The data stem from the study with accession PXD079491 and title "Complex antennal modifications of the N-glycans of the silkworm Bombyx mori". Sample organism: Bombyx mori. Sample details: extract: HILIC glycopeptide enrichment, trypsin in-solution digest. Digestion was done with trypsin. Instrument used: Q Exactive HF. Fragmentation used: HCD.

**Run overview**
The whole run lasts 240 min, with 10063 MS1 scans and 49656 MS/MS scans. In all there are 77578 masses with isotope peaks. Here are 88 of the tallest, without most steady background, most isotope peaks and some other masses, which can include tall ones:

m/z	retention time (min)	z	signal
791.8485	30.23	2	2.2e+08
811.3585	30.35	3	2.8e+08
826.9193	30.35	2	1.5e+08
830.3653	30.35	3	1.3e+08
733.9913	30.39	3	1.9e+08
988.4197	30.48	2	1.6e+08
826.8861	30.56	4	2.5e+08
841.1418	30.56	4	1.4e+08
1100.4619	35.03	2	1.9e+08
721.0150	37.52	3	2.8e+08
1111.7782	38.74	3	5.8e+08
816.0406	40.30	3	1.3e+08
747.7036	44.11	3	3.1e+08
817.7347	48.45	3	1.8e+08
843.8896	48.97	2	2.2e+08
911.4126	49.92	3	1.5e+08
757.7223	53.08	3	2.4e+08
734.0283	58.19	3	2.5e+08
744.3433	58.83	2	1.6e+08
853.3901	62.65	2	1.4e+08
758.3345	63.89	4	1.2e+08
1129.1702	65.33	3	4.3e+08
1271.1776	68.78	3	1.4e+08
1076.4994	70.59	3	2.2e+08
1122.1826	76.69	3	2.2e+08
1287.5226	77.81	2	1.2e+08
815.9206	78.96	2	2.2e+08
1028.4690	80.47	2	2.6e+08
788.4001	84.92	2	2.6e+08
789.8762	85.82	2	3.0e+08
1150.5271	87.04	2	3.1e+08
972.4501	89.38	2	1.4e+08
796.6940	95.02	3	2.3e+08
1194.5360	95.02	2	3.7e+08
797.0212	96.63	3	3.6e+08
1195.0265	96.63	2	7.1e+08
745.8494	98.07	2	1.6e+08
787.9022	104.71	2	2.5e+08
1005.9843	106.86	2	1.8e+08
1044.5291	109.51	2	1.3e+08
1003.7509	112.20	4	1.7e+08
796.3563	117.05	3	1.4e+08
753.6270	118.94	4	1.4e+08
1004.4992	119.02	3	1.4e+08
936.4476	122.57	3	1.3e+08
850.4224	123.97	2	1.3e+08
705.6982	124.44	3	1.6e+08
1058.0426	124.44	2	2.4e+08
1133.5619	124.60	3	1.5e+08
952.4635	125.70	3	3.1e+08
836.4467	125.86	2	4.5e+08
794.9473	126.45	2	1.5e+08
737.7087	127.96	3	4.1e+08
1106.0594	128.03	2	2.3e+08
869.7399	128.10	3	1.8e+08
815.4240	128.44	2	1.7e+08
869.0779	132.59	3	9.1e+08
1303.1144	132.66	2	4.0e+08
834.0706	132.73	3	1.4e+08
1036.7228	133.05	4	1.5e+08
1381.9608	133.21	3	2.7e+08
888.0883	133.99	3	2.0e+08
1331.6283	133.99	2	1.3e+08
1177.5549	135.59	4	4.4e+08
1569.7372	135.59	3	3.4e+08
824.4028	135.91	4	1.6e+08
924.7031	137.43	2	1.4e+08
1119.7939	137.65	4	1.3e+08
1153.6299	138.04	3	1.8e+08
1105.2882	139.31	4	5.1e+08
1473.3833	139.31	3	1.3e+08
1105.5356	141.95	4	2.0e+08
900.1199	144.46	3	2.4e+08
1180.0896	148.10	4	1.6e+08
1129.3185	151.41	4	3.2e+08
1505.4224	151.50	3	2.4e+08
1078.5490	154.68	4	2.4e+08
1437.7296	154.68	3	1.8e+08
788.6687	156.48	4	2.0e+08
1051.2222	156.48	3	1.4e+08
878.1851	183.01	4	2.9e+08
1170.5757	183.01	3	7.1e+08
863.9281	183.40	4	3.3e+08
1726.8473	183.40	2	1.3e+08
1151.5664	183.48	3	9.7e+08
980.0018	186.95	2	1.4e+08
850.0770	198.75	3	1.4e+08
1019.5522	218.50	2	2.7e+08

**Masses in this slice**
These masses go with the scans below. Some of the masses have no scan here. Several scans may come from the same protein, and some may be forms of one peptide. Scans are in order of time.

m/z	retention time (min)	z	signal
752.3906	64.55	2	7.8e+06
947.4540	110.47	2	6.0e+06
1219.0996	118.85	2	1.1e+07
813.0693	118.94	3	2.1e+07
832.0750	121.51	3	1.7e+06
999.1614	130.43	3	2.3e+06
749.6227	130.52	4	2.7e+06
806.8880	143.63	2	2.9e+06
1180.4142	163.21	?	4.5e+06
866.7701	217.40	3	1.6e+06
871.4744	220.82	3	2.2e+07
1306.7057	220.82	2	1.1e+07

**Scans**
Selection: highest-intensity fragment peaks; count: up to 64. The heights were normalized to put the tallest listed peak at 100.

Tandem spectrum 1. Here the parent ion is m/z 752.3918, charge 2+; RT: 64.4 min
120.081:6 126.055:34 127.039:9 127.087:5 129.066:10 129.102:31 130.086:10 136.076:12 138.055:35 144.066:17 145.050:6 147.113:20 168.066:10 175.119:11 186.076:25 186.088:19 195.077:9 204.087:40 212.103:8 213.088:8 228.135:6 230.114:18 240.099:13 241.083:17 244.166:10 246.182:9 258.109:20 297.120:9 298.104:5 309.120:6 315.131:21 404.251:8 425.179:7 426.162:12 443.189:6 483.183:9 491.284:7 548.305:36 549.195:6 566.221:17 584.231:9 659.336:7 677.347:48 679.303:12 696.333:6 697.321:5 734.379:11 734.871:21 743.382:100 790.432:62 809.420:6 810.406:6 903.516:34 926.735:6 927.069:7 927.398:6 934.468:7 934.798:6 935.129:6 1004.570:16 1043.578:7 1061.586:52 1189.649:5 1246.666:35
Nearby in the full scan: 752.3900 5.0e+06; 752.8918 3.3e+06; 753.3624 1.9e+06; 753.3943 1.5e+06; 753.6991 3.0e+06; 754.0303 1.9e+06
Top candidate: QEGQGTIIEGSGTVK 0.99
Source protein: Apolipophorins (A0A8R2AHC4)
Annotated peaks: 147.113 -> y1, 246.182 -> y2, 404.251 -> y4, 491.284 -> y5, 548.305 -> y6, 677.347 -> y7, 790.432 -> y8, 903.516 -> y9, 1004.570 -> y10, 1061.586 -> y11, 1189.649 -> y12, 1246.666 -> y13, 258.109 -> b2, 315.131 -> b3, 443.189 -> b4, 129.102 -> y1-H2O, 130.086 -> y1-NH3, 659.336 -> y7-H2O, 1043.578 -> y11-H2O, 240.099 -> b2-H2O, 241.083 -> b2-NH3, 297.120 -> b3-H2O, 298.104 -> b3-NH3, 425.179 -> b4-H2O, 426.162 -> b4-NH3, 483.183 -> b5-NH3, 584.231 -> b6-NH3, 696.333 -> b7-H2O, 697.321 -> b7-NH3, 809.420 -> b8-H2O, 810.406 -> b8-NH3, 230.114 -> a2, 743.382 -> p-H2O 2+, 186.088 -> internal GQ

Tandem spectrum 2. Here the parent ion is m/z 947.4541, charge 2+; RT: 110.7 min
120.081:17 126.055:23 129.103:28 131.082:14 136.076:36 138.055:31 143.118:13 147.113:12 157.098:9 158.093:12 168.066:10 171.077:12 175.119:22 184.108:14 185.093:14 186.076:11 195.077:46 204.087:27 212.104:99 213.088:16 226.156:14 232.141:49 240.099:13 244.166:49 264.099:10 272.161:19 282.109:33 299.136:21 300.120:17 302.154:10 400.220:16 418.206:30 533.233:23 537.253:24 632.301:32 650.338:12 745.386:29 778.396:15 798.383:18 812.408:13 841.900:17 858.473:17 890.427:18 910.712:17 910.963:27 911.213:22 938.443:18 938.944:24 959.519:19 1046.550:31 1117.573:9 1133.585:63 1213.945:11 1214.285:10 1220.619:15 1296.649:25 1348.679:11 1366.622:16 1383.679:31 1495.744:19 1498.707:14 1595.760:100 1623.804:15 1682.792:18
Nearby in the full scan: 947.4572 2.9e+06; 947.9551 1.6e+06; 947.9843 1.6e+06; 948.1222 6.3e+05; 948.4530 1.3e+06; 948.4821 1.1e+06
Top candidate: NPSPDSYSSTLIVDADGR 0.99
Source protein: Apolipophorins (A0A8R2AHC4)
Annotated peaks: 175.119 -> y1, 232.141 -> y2, 418.206 -> y4, 533.233 -> y5, 632.301 -> y6, 745.386 -> y7, 858.473 -> y8, 959.519 -> y9, 1046.550 -> y10, 1133.585 -> y11, 1296.649 -> y12, 1383.679 -> y13, 1498.707 -> y14, 1595.760 -> y15, 798.383 -> y15 2+, 1682.792 -> y16, 841.900 -> y16 2+, 890.427 -> y17 2+, 212.104 -> b2, 299.136 -> b3, 158.093 -> y1-NH3, 195.077 -> b2-NH3, 282.109 -> b3-NH3, 184.108 -> a2, 938.443 -> p-H2O 2+, 157.098 -> internal PS-CO, 185.093 -> internal PS, 213.088 -> internal PD, 300.120 -> internal SPD, 136.076 -> immonium Y, 938.944 -> p-H2O 2+ 13C

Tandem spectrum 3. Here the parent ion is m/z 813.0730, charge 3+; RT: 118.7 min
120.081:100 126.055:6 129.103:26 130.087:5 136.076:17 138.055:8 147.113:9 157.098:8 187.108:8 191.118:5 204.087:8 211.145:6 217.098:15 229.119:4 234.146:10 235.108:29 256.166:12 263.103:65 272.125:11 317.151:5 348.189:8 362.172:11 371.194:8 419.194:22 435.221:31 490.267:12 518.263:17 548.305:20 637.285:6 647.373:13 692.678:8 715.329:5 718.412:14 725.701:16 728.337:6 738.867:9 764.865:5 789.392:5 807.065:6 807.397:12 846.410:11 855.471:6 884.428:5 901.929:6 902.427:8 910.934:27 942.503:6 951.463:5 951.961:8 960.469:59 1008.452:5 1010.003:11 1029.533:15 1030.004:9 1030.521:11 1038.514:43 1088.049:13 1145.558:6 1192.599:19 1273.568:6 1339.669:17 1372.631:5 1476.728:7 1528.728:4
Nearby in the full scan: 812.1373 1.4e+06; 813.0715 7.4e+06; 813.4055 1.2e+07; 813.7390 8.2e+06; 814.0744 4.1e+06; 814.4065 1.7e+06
Top candidate: FDVGVVENTHFYSSHAVISNSK 0.99
Source protein: Apolipophorins (A0A8R2AHC4)
Annotated peaks: 147.113 -> y1, 234.146 -> y2, 348.189 -> y3, 435.221 -> y4, 548.305 -> y5, 647.373 -> y6, 718.412 -> y7, 855.471 -> y8, 942.503 -> y9, 1029.533 -> y10, 1192.599 -> y11, 1339.669 -> y12, 1476.728 -> y13, 738.867 -> y13 2+, 789.392 -> y14 2+, 846.410 -> y15 2+, 910.934 -> y16 2+, 960.469 -> y17 2+, 1010.003 -> y18 2+, 1038.514 -> y19 2+, 692.678 -> y19 3+, 1088.049 -> y20 2+, 725.701 -> y20 3+, 1145.558 -> y21 2+, 263.103 -> b2, 362.172 -> b3, 419.194 -> b4, 518.263 -> b5, 129.103 -> y1-H2O, 130.087 -> y1-NH3, 901.929 -> y16-H2O 2+, 902.427 -> y16-NH3 2+, 951.463 -> y17-H2O 2+, 951.961 -> y17-NH3 2+, 1030.004 -> y19-NH3 2+, 235.108 -> a2, 490.267 -> a5, 807.065 -> p-H2O 3+, 807.397 -> p-NH3 3+, 157.098 -> internal VG, 229.119 -> internal VE, 256.166 -> internal VGV, 272.125 -> internal DVG, 371.194 -> internal DVGV, 120.081 -> immonium F, 136.076 -> immonium Y

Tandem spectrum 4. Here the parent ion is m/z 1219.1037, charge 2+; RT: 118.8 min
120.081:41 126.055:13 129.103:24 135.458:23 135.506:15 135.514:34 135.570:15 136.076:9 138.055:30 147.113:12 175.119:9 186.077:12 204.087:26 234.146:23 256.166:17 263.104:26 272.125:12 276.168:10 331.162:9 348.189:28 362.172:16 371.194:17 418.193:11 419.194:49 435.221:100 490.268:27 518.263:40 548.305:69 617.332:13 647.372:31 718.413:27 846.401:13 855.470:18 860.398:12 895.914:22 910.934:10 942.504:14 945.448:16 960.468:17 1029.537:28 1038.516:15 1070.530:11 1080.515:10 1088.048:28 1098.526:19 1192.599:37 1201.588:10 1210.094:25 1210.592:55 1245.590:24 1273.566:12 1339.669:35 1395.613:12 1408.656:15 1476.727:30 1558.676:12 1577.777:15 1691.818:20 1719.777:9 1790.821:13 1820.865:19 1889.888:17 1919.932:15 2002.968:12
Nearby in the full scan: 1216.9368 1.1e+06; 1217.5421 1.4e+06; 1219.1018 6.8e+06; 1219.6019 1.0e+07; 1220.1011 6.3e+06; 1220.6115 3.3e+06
The same neutral mass as scan 3, in a different charge state and at about the same time. Shared peaks include scan 3's y10, y11, y12, y13, y16 2+, y17 2+, y19 2+ and y20 2+.
Top candidate: FDVGVVENTHFYSSHAVISNSK 0.99
Source protein: Apolipophorins (A0A8R2AHC4)
Annotated peaks: 147.113 -> y1, 234.146 -> y2, 348.189 -> y3, 435.221 -> y4, 548.305 -> y5, 647.372 -> y6, 718.413 -> y7, 855.470 -> y8, 942.504 -> y9, 1029.537 -> y10, 1192.599 -> y11, 1339.669 -> y12, 1476.727 -> y13, 1577.777 -> y14, 1691.818 -> y15, 1820.865 -> y16, 910.934 -> y16 2+, 1919.932 -> y17, 960.468 -> y17 2+, 1038.516 -> y19 2+, 1088.048 -> y20 2+, 263.104 -> b2, 362.172 -> b3, 419.194 -> b4, 518.263 -> b5, 617.332 -> b6, 1098.526 -> b10, 1245.590 -> b11, 1408.656 -> b12, 1719.777 -> b15, 1790.821 -> b16, 895.914 -> b16 2+, 1889.888 -> b17, 945.448 -> b17 2+, 2002.968 -> b18, 129.103 -> y1-H2O, 331.162 -> y3-NH3, 418.193 -> y4-NH3, 1080.515 -> b10-H2O, 490.268 -> a5, 1070.530 -> a10, 1210.094 -> p-H2O 2+, 1210.592 -> p-NH3 2+, 256.166 -> internal VGV, 272.125 -> internal DVG, 371.194 -> internal DVGV, 120.081 -> immonium F, 136.076 -> immonium Y

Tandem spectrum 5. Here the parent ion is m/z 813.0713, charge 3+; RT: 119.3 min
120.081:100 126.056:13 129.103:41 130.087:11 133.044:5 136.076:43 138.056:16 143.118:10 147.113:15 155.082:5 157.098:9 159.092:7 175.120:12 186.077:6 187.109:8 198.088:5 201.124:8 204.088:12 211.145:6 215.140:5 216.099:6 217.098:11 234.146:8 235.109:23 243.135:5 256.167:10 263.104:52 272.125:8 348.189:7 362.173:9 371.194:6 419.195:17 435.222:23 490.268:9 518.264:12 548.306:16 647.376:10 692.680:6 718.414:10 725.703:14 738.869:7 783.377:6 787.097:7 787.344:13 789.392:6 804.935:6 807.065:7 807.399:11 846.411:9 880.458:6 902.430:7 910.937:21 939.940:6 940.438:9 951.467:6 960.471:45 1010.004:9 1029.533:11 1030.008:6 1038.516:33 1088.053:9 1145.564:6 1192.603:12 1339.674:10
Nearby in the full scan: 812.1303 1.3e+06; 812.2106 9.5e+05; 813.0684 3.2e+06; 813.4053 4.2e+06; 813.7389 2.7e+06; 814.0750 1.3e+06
The same neutral mass as scan 4, at another charge and at about the same time. Shared peaks include scan 4's y7, y10, y11, y12, y16 2+, y17 2+, y19 2+ and y20 2+.
Top candidate: FDVGVVENTHFYSSHAVISNSK 0.99
Source protein: Apolipophorins (A0A8R2AHC4)
Annotated peaks: 147.113 -> y1, 234.146 -> y2, 348.189 -> y3, 435.222 -> y4, 548.306 -> y5, 647.376 -> y6, 718.414 -> y7, 1029.533 -> y10, 1192.603 -> y11, 1339.674 -> y12, 738.869 -> y13 2+, 789.392 -> y14 2+, 846.411 -> y15 2+, 910.937 -> y16 2+, 960.471 -> y17 2+, 1010.004 -> y18 2+, 1038.516 -> y19 2+, 692.680 -> y19 3+, 1088.053 -> y20 2+, 725.703 -> y20 3+, 1145.564 -> y21 2+, 263.104 -> b2, 362.173 -> b3, 419.195 -> b4, 518.264 -> b5, 129.103 -> y1-H2O, 130.087 -> y1-NH3, 902.430 -> y16-NH3 2+, 951.467 -> y17-H2O 2+, 1030.008 -> y19-NH3 2+, 235.109 -> a2, 490.268 -> a5, 807.065 -> p-H2O 3+, 807.399 -> p-NH3 3+, 157.098 -> internal VG, 198.088 -> internal NT-H2O, 201.124 -> internal IS, 216.099 -> internal NT, 256.167 -> internal VGV, 272.125 -> internal DVG, 371.194 -> internal DVGV, 120.081 -> immonium F, 136.076 -> immonium Y

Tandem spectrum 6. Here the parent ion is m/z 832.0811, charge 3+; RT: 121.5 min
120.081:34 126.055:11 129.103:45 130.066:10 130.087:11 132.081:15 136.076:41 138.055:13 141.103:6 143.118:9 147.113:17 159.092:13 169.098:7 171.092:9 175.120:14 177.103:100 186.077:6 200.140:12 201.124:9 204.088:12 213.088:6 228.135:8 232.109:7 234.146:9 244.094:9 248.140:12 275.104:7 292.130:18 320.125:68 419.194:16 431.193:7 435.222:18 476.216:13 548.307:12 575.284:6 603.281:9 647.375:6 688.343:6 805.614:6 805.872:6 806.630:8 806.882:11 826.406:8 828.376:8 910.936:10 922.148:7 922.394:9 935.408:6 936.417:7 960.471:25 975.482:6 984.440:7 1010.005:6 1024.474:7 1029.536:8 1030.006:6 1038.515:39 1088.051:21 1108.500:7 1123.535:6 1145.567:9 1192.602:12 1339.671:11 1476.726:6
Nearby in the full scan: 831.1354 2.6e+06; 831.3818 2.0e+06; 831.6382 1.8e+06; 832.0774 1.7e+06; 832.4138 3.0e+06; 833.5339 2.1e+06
Relative to scan 3, the neutral mass is about 57.02 Da heavier. Shared peaks include scan 3's y12, y13, y16 2+, y17 2+, y18 2+, y19 2+, y20 2+ and y21 2+. Shifted by that mass: that scan's b2 to 320.125, b3 to 419.194, b4 to 476.216, b5 to 575.284.
Top candidate: (cam)-FDVGVVENTHFYSSHAVISNSK 0.85
Source protein: Apolipophorins (A0A8R2AHC4)
Annotated peaks: 147.113 -> y1, 234.146 -> y2, 435.222 -> y4, 548.307 -> y5, 647.375 -> y6, 1029.536 -> y10, 1192.602 -> y11, 1339.671 -> y12, 1476.726 -> y13, 910.936 -> y16 2+, 960.471 -> y17 2+, 1010.005 -> y18 2+, 1038.515 -> y19 2+, 1088.051 -> y20 2+, 1145.567 -> y21 2+, 320.125 -> b2, 419.194 -> b3, 476.216 -> b4, 575.284 -> b5, 129.103 -> y1-H2O, 130.087 -> y1-NH3, 1030.006 -> y19-NH3 2+, 177.103 -> a1, 292.130 -> a2, 826.406 -> p-NH3 3+, 201.124 -> internal IS, 244.094 -> internal EN, 120.081 -> immonium F, 136.076 -> immonium Y

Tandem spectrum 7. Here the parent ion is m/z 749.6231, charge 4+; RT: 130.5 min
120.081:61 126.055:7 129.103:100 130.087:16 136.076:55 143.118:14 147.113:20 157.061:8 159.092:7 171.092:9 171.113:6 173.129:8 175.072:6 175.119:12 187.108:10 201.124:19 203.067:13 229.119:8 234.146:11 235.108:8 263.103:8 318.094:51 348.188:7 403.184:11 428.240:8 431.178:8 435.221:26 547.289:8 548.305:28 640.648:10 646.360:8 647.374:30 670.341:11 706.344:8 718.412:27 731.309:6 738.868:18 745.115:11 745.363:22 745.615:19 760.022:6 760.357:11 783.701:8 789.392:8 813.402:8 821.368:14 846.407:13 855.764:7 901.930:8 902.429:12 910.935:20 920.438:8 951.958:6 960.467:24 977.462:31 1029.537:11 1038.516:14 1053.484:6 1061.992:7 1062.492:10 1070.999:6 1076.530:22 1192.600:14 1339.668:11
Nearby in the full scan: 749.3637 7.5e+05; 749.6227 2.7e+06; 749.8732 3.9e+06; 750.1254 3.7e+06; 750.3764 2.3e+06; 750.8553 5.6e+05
Compared with scan 6, the neutral mass is about 501.24 Da heavier. Shared peaks include scan 6's y5, y6, y10, y11, y12, y16 2+, y17 2+ and y19 2+. Moved by the same mass: scan 6's b2 to 821.368 (b7 here), b3 to 920.438 (b8 here), b4 to 977.462 (b9 here), b5 to 1076.530 (b10 here).
Top candidate: SDDIKFDVGVVENTHFYSSHAVISNSK 0.99
Source protein: Apolipophorins (A0A8R2AHC4)
Annotated peaks: 147.113 -> y1, 234.146 -> y2, 348.188 -> y3, 435.221 -> y4, 548.305 -> y5, 647.374 -> y6, 718.412 -> y7, 428.240 -> y8 2+, 1029.537 -> y10, 1192.600 -> y11, 1339.668 -> y12, 670.341 -> y12 2+, 738.868 -> y13 2+, 789.392 -> y14 2+, 846.407 -> y15 2+, 910.935 -> y16 2+, 960.467 -> y17 2+, 640.648 -> y17 3+, 1038.516 -> y19 2+, 855.764 -> y23 3+, 203.067 -> b2, 318.094 -> b3, 431.178 -> b4, 706.344 -> b6, 821.368 -> b7, 920.438 -> b8, 977.462 -> b9, 1076.530 -> b10, 902.429 -> b16 2+, 1070.999 -> b19 2+, 760.022 -> b20 3+, 783.701 -> b21 3+, 129.103 -> y1-H2O, 130.087 -> y1-NH3, 901.930 -> y16-H2O 2+, 951.958 -> y17-NH3 2+, 1061.992 -> b19-H2O 2+, 1062.492 -> b19-NH3 2+, 175.072 -> a2, 403.184 -> a4, 745.115 -> p-H2O 4+, 745.363 -> p-NH3 4+, 143.118 -> internal AV-CO, 171.113 -> internal AV, 173.129 -> internal IS-CO, 201.124 -> internal IS, 229.119 -> internal DI, 235.108 -> internal FD-CO, 263.103 -> internal FD, 120.081 -> immonium F, 136.076 -> immonium Y, 745.615 -> p-NH3 4+ 13C, 760.357 -> b20 3+ 13C

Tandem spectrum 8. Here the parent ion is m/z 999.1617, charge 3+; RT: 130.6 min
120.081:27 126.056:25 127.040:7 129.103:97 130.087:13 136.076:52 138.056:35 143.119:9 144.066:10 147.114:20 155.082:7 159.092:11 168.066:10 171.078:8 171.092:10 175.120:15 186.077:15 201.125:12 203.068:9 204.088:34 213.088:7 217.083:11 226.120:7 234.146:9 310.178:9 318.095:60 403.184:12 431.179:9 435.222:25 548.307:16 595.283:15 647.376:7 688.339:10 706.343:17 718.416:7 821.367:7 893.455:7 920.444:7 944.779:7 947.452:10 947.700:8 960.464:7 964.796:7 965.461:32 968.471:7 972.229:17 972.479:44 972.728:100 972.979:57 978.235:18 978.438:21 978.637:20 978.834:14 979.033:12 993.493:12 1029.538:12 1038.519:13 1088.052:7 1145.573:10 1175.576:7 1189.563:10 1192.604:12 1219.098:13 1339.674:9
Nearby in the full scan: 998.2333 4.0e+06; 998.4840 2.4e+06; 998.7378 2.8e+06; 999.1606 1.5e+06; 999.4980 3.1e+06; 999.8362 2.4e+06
The same neutral mass as scan 7, in a different charge state and at about the same time. Shared peaks include scan 7's y5, y6, y7, y10, y11, y12, y17 2+ and y19 2+.
Top candidate: SDDIKFDVGVVENTHFYSSHAVISNSK 0.99
Source protein: Apolipophorins (A0A8R2AHC4)
Annotated peaks: 147.114 -> y1, 234.146 -> y2, 435.222 -> y4, 548.307 -> y5, 647.376 -> y6, 718.416 -> y7, 1029.538 -> y10, 1192.604 -> y11, 1339.674 -> y12, 960.464 -> y17 2+, 1038.519 -> y19 2+, 1088.052 -> y20 2+, 1145.573 -> y21 2+, 1219.098 -> y22 2+, 203.068 -> b2, 318.095 -> b3, 431.179 -> b4, 706.343 -> b6, 821.367 -> b7, 920.444 -> b8, 129.103 -> y1-H2O, 130.087 -> y1-NH3, 1175.576 -> y11-NH3, 688.339 -> b6-H2O, 403.184 -> a4, 993.493 -> p-NH3 3+, 120.081 -> immonium F, 136.076 -> immonium Y

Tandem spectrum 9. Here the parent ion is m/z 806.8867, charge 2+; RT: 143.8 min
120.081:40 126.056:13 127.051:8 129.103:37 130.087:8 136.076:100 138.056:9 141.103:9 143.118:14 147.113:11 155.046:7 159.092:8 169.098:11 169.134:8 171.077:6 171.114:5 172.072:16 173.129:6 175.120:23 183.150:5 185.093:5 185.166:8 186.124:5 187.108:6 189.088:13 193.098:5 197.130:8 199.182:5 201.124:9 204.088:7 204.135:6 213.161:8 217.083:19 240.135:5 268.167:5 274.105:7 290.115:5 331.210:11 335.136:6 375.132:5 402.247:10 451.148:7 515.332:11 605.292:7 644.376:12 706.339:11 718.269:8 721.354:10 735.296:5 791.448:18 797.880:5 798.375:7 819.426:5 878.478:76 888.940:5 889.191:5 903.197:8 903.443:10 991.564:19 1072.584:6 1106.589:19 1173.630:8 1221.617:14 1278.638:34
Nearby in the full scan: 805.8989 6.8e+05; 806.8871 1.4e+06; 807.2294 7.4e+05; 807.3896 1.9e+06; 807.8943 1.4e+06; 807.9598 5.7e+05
Top candidate: GNYGDDISFELAGVR 0.99
Source protein: Apolipophorins (A0A8R2AHC4)
Annotated peaks: 175.120 -> y1, 331.210 -> y3, 402.247 -> y4, 515.332 -> y5, 644.376 -> y6, 791.448 -> y7, 878.478 -> y8, 991.564 -> y9, 1106.589 -> y10, 1221.617 -> y11, 1278.638 -> y12, 721.354 -> y13 2+, 172.072 -> b2, 335.136 -> b3, 735.296 -> b7, 155.046 -> b2-NH3, 375.132 -> b4-NH3, 718.269 -> b7-NH3, 797.880 -> p-H2O 2+, 798.375 -> p-NH3 2+, 173.129 -> internal IS-CO, 201.124 -> internal IS, 451.148 -> internal YGDD, 120.081 -> immonium F, 136.076 -> immonium Y

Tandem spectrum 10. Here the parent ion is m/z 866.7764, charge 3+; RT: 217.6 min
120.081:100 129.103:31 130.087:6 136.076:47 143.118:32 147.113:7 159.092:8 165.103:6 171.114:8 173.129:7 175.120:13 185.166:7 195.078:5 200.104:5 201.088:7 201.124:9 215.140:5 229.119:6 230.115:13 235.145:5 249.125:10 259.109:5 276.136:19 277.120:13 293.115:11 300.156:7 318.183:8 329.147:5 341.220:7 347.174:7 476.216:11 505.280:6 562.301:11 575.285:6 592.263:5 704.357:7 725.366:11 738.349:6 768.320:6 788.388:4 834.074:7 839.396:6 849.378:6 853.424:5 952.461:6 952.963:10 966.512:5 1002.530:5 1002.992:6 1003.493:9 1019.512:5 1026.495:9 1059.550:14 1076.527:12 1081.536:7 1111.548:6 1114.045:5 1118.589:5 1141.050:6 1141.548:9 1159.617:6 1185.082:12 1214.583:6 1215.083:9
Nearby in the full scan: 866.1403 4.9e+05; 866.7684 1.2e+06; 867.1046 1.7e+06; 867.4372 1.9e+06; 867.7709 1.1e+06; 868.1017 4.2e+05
Top candidate: GIFEFTDTIHNEIDLQYGPNFK 0.90
Source protein: Apolipophorins (A0A8R2AHC4)
Annotated peaks: 147.113 -> y1, 505.280 -> y4, 562.301 -> y5, 725.366 -> y6, 853.424 -> y7, 966.512 -> y8, 1081.536 -> y9, 952.461 -> y16 2+, 1002.992 -> y17 2+, 1076.527 -> y18 2+, 1141.050 -> y19 2+, 1214.583 -> y20 2+, 171.114 -> b2, 318.183 -> b3, 129.103 -> y1-H2O, 130.087 -> y1-NH3, 143.118 -> a2, 201.124 -> internal ID-CO, 215.140 -> internal TI, 229.119 -> internal ID, 249.125 -> internal FT, 259.109 -> internal FE-H2O, 277.120 -> internal FE, 120.081 -> immonium F, 136.076 -> immonium Y, 952.963 -> y16 2+ 13C, 1003.493 -> y17 2+ 13C, 1141.548 -> y19 2+ 13C, 1215.083 -> y20 2+ 13C

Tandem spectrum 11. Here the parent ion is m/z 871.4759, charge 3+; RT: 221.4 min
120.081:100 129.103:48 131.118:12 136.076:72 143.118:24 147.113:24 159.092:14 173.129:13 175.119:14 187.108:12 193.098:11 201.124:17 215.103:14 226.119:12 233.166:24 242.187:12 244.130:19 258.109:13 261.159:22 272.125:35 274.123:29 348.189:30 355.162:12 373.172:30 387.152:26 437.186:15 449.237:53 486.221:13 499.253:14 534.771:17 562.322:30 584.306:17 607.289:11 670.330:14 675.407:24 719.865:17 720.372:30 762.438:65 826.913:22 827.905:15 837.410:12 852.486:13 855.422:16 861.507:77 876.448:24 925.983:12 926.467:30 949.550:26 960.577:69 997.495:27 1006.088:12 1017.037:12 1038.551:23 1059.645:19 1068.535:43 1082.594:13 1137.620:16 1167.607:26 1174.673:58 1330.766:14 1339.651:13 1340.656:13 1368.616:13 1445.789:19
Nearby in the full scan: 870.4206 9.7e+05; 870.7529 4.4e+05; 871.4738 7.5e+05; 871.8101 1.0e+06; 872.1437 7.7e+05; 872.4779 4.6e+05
Top candidate: NGVTPANSIAAAVDGVDVVVSILTSNK selected as M+1 0.90
Source protein: 3-hydroxyisobutyrate dehydrogenase (Hibadh, B3GQU6)
Annotated peaks: 147.113 -> y1, 261.159 -> y2, 348.189 -> y3, 449.237 -> y4, 562.322 -> y5, 675.407 -> y6, 762.438 -> y7, 861.507 -> y8, 960.577 -> y9, 1059.645 -> y10, 1174.673 -> y11, 1330.766 -> y13, 1445.789 -> y14, 129.103 -> y1-H2O, 244.130 -> y2-NH3, 355.162 -> b4-NH3, 837.410 -> b9-NH3, 272.125 -> internal VDG, 387.152 -> internal DGVD

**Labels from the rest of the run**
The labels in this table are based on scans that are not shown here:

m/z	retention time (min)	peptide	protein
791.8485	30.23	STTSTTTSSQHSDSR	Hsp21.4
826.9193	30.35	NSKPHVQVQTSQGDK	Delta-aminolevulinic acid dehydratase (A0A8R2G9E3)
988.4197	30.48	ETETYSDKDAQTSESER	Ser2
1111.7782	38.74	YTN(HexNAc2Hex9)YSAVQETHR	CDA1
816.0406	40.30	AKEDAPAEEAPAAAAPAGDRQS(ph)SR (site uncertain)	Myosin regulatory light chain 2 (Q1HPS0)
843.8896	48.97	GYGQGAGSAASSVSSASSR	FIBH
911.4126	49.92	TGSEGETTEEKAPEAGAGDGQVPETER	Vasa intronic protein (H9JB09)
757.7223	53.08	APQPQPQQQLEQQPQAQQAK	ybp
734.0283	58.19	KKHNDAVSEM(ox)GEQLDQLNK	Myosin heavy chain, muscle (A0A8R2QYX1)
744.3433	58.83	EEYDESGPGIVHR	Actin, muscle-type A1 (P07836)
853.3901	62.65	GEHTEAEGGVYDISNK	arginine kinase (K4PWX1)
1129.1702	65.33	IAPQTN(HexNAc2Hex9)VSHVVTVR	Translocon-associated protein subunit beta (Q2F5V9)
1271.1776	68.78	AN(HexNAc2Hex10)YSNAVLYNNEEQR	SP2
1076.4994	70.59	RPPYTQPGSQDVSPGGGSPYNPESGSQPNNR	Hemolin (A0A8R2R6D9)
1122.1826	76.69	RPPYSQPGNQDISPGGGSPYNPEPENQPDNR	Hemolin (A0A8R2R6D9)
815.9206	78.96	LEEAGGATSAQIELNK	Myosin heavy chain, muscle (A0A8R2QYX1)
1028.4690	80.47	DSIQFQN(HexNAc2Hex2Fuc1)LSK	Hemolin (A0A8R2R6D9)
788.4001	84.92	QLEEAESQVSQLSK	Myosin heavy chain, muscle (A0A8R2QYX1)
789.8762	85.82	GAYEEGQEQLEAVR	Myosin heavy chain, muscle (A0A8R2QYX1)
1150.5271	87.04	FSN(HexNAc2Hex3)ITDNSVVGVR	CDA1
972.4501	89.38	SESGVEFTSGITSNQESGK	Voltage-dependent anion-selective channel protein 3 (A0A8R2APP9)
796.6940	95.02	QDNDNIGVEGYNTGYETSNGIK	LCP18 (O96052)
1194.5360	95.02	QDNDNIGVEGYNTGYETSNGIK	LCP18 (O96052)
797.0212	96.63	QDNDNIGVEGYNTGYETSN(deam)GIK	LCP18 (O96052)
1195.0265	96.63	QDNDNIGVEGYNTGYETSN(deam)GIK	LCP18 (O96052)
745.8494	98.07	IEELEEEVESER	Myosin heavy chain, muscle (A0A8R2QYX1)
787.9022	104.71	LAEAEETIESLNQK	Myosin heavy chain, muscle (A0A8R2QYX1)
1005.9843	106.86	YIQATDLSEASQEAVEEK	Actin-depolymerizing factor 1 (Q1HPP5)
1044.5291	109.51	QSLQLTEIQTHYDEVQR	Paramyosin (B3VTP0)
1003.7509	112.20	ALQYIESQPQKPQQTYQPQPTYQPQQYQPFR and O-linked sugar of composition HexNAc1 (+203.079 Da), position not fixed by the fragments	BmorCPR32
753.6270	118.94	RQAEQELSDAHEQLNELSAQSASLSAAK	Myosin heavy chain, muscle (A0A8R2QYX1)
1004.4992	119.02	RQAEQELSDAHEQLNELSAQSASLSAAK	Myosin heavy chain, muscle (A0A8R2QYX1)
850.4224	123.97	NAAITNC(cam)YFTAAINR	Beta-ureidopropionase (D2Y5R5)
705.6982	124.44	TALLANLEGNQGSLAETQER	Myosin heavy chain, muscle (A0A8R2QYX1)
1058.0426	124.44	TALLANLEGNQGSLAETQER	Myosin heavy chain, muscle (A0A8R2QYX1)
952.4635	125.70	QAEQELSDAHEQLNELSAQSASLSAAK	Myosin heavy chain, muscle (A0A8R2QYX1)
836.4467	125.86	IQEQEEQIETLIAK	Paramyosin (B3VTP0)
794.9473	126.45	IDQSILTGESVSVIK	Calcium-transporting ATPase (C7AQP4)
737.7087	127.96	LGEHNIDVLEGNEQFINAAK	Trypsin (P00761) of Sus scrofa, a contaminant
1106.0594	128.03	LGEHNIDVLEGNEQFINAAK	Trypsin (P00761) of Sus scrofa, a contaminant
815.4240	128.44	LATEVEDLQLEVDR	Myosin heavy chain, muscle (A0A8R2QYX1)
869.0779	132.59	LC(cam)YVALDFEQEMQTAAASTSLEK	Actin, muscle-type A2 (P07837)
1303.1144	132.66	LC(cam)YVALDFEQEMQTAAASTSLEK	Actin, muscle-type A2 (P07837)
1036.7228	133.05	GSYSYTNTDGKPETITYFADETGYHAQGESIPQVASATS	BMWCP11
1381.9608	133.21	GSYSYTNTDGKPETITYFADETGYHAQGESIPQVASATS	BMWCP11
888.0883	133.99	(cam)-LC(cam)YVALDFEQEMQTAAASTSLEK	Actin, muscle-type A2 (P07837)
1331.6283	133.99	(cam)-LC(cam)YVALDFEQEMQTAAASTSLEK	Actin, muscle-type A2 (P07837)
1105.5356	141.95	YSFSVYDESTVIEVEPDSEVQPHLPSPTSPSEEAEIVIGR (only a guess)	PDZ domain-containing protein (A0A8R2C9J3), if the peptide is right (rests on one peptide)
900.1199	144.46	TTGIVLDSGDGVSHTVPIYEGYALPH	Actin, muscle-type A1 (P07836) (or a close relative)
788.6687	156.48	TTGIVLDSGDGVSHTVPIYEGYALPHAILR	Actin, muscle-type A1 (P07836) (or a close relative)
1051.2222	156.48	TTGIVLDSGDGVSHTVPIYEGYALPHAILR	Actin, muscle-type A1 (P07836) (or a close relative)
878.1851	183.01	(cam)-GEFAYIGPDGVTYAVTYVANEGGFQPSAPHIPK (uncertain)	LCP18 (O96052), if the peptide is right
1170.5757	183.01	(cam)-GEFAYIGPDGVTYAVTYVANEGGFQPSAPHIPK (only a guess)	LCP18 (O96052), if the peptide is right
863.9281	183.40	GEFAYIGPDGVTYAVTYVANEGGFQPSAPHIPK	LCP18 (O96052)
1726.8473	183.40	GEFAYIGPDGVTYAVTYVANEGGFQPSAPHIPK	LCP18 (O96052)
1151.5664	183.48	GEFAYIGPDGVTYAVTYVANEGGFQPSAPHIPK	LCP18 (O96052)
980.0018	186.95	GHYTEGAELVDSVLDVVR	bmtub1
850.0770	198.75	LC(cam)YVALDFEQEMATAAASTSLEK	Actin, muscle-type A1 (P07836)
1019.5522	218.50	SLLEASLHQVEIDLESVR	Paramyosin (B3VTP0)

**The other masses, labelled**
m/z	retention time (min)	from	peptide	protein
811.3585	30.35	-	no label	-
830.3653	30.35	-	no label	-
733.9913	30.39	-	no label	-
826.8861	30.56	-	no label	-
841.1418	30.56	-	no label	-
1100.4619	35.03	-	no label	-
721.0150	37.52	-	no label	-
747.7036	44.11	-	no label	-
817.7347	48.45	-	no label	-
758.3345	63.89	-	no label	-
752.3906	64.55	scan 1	QEGQGTIIEGSGTVK	Apolipophorins (A0A8R2AHC4)
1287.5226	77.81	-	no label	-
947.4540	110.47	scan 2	NPSPDSYSSTLIVDADGR	Apolipophorins (A0A8R2AHC4)
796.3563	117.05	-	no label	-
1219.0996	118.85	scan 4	FDVGVVENTHFYSSHAVISNSK	Apolipophorins (A0A8R2AHC4)
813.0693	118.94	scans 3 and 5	FDVGVVENTHFYSSHAVISNSK	Apolipophorins (A0A8R2AHC4)
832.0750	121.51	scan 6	(cam)-FDVGVVENTHFYSSHAVISNSK	Apolipophorins (A0A8R2AHC4)
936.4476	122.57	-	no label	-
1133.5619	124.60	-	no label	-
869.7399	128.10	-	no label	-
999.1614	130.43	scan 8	SDDIKFDVGVVENTHFYSSHAVISNSK	Apolipophorins (A0A8R2AHC4)
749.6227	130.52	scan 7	SDDIKFDVGVVENTHFYSSHAVISNSK	Apolipophorins (A0A8R2AHC4)
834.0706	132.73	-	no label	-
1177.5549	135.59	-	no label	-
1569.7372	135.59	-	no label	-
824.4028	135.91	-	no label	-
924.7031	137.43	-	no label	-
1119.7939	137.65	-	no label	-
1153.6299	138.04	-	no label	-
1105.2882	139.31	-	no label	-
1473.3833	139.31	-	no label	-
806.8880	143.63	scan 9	GNYGDDISFELAGVR	Apolipophorins (A0A8R2AHC4)
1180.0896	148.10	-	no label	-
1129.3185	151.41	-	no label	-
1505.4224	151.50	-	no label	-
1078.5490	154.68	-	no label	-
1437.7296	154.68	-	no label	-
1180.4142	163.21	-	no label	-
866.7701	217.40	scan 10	GIFEFTDTIHNEIDLQYGPNFK	Apolipophorins (A0A8R2AHC4)
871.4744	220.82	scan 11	NGVTPANSIAAAVDGVDVVVSILTSNK selected as M+1	Hibadh
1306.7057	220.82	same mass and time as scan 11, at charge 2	NGVTPANSIAAAVDGVDVVVSILTSNK selected as M+1	Hibadh

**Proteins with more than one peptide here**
- Scans 1, 2, 3, 4, 5, 6, 7, 8, 9 and 10: 6 peptides of Apolipophorins (A0A8R2AHC4). These scans cover residues 1204-1225, 1376-1402, 1675-1689, 1847-1864 and 1988-2002 of its 3317 residues.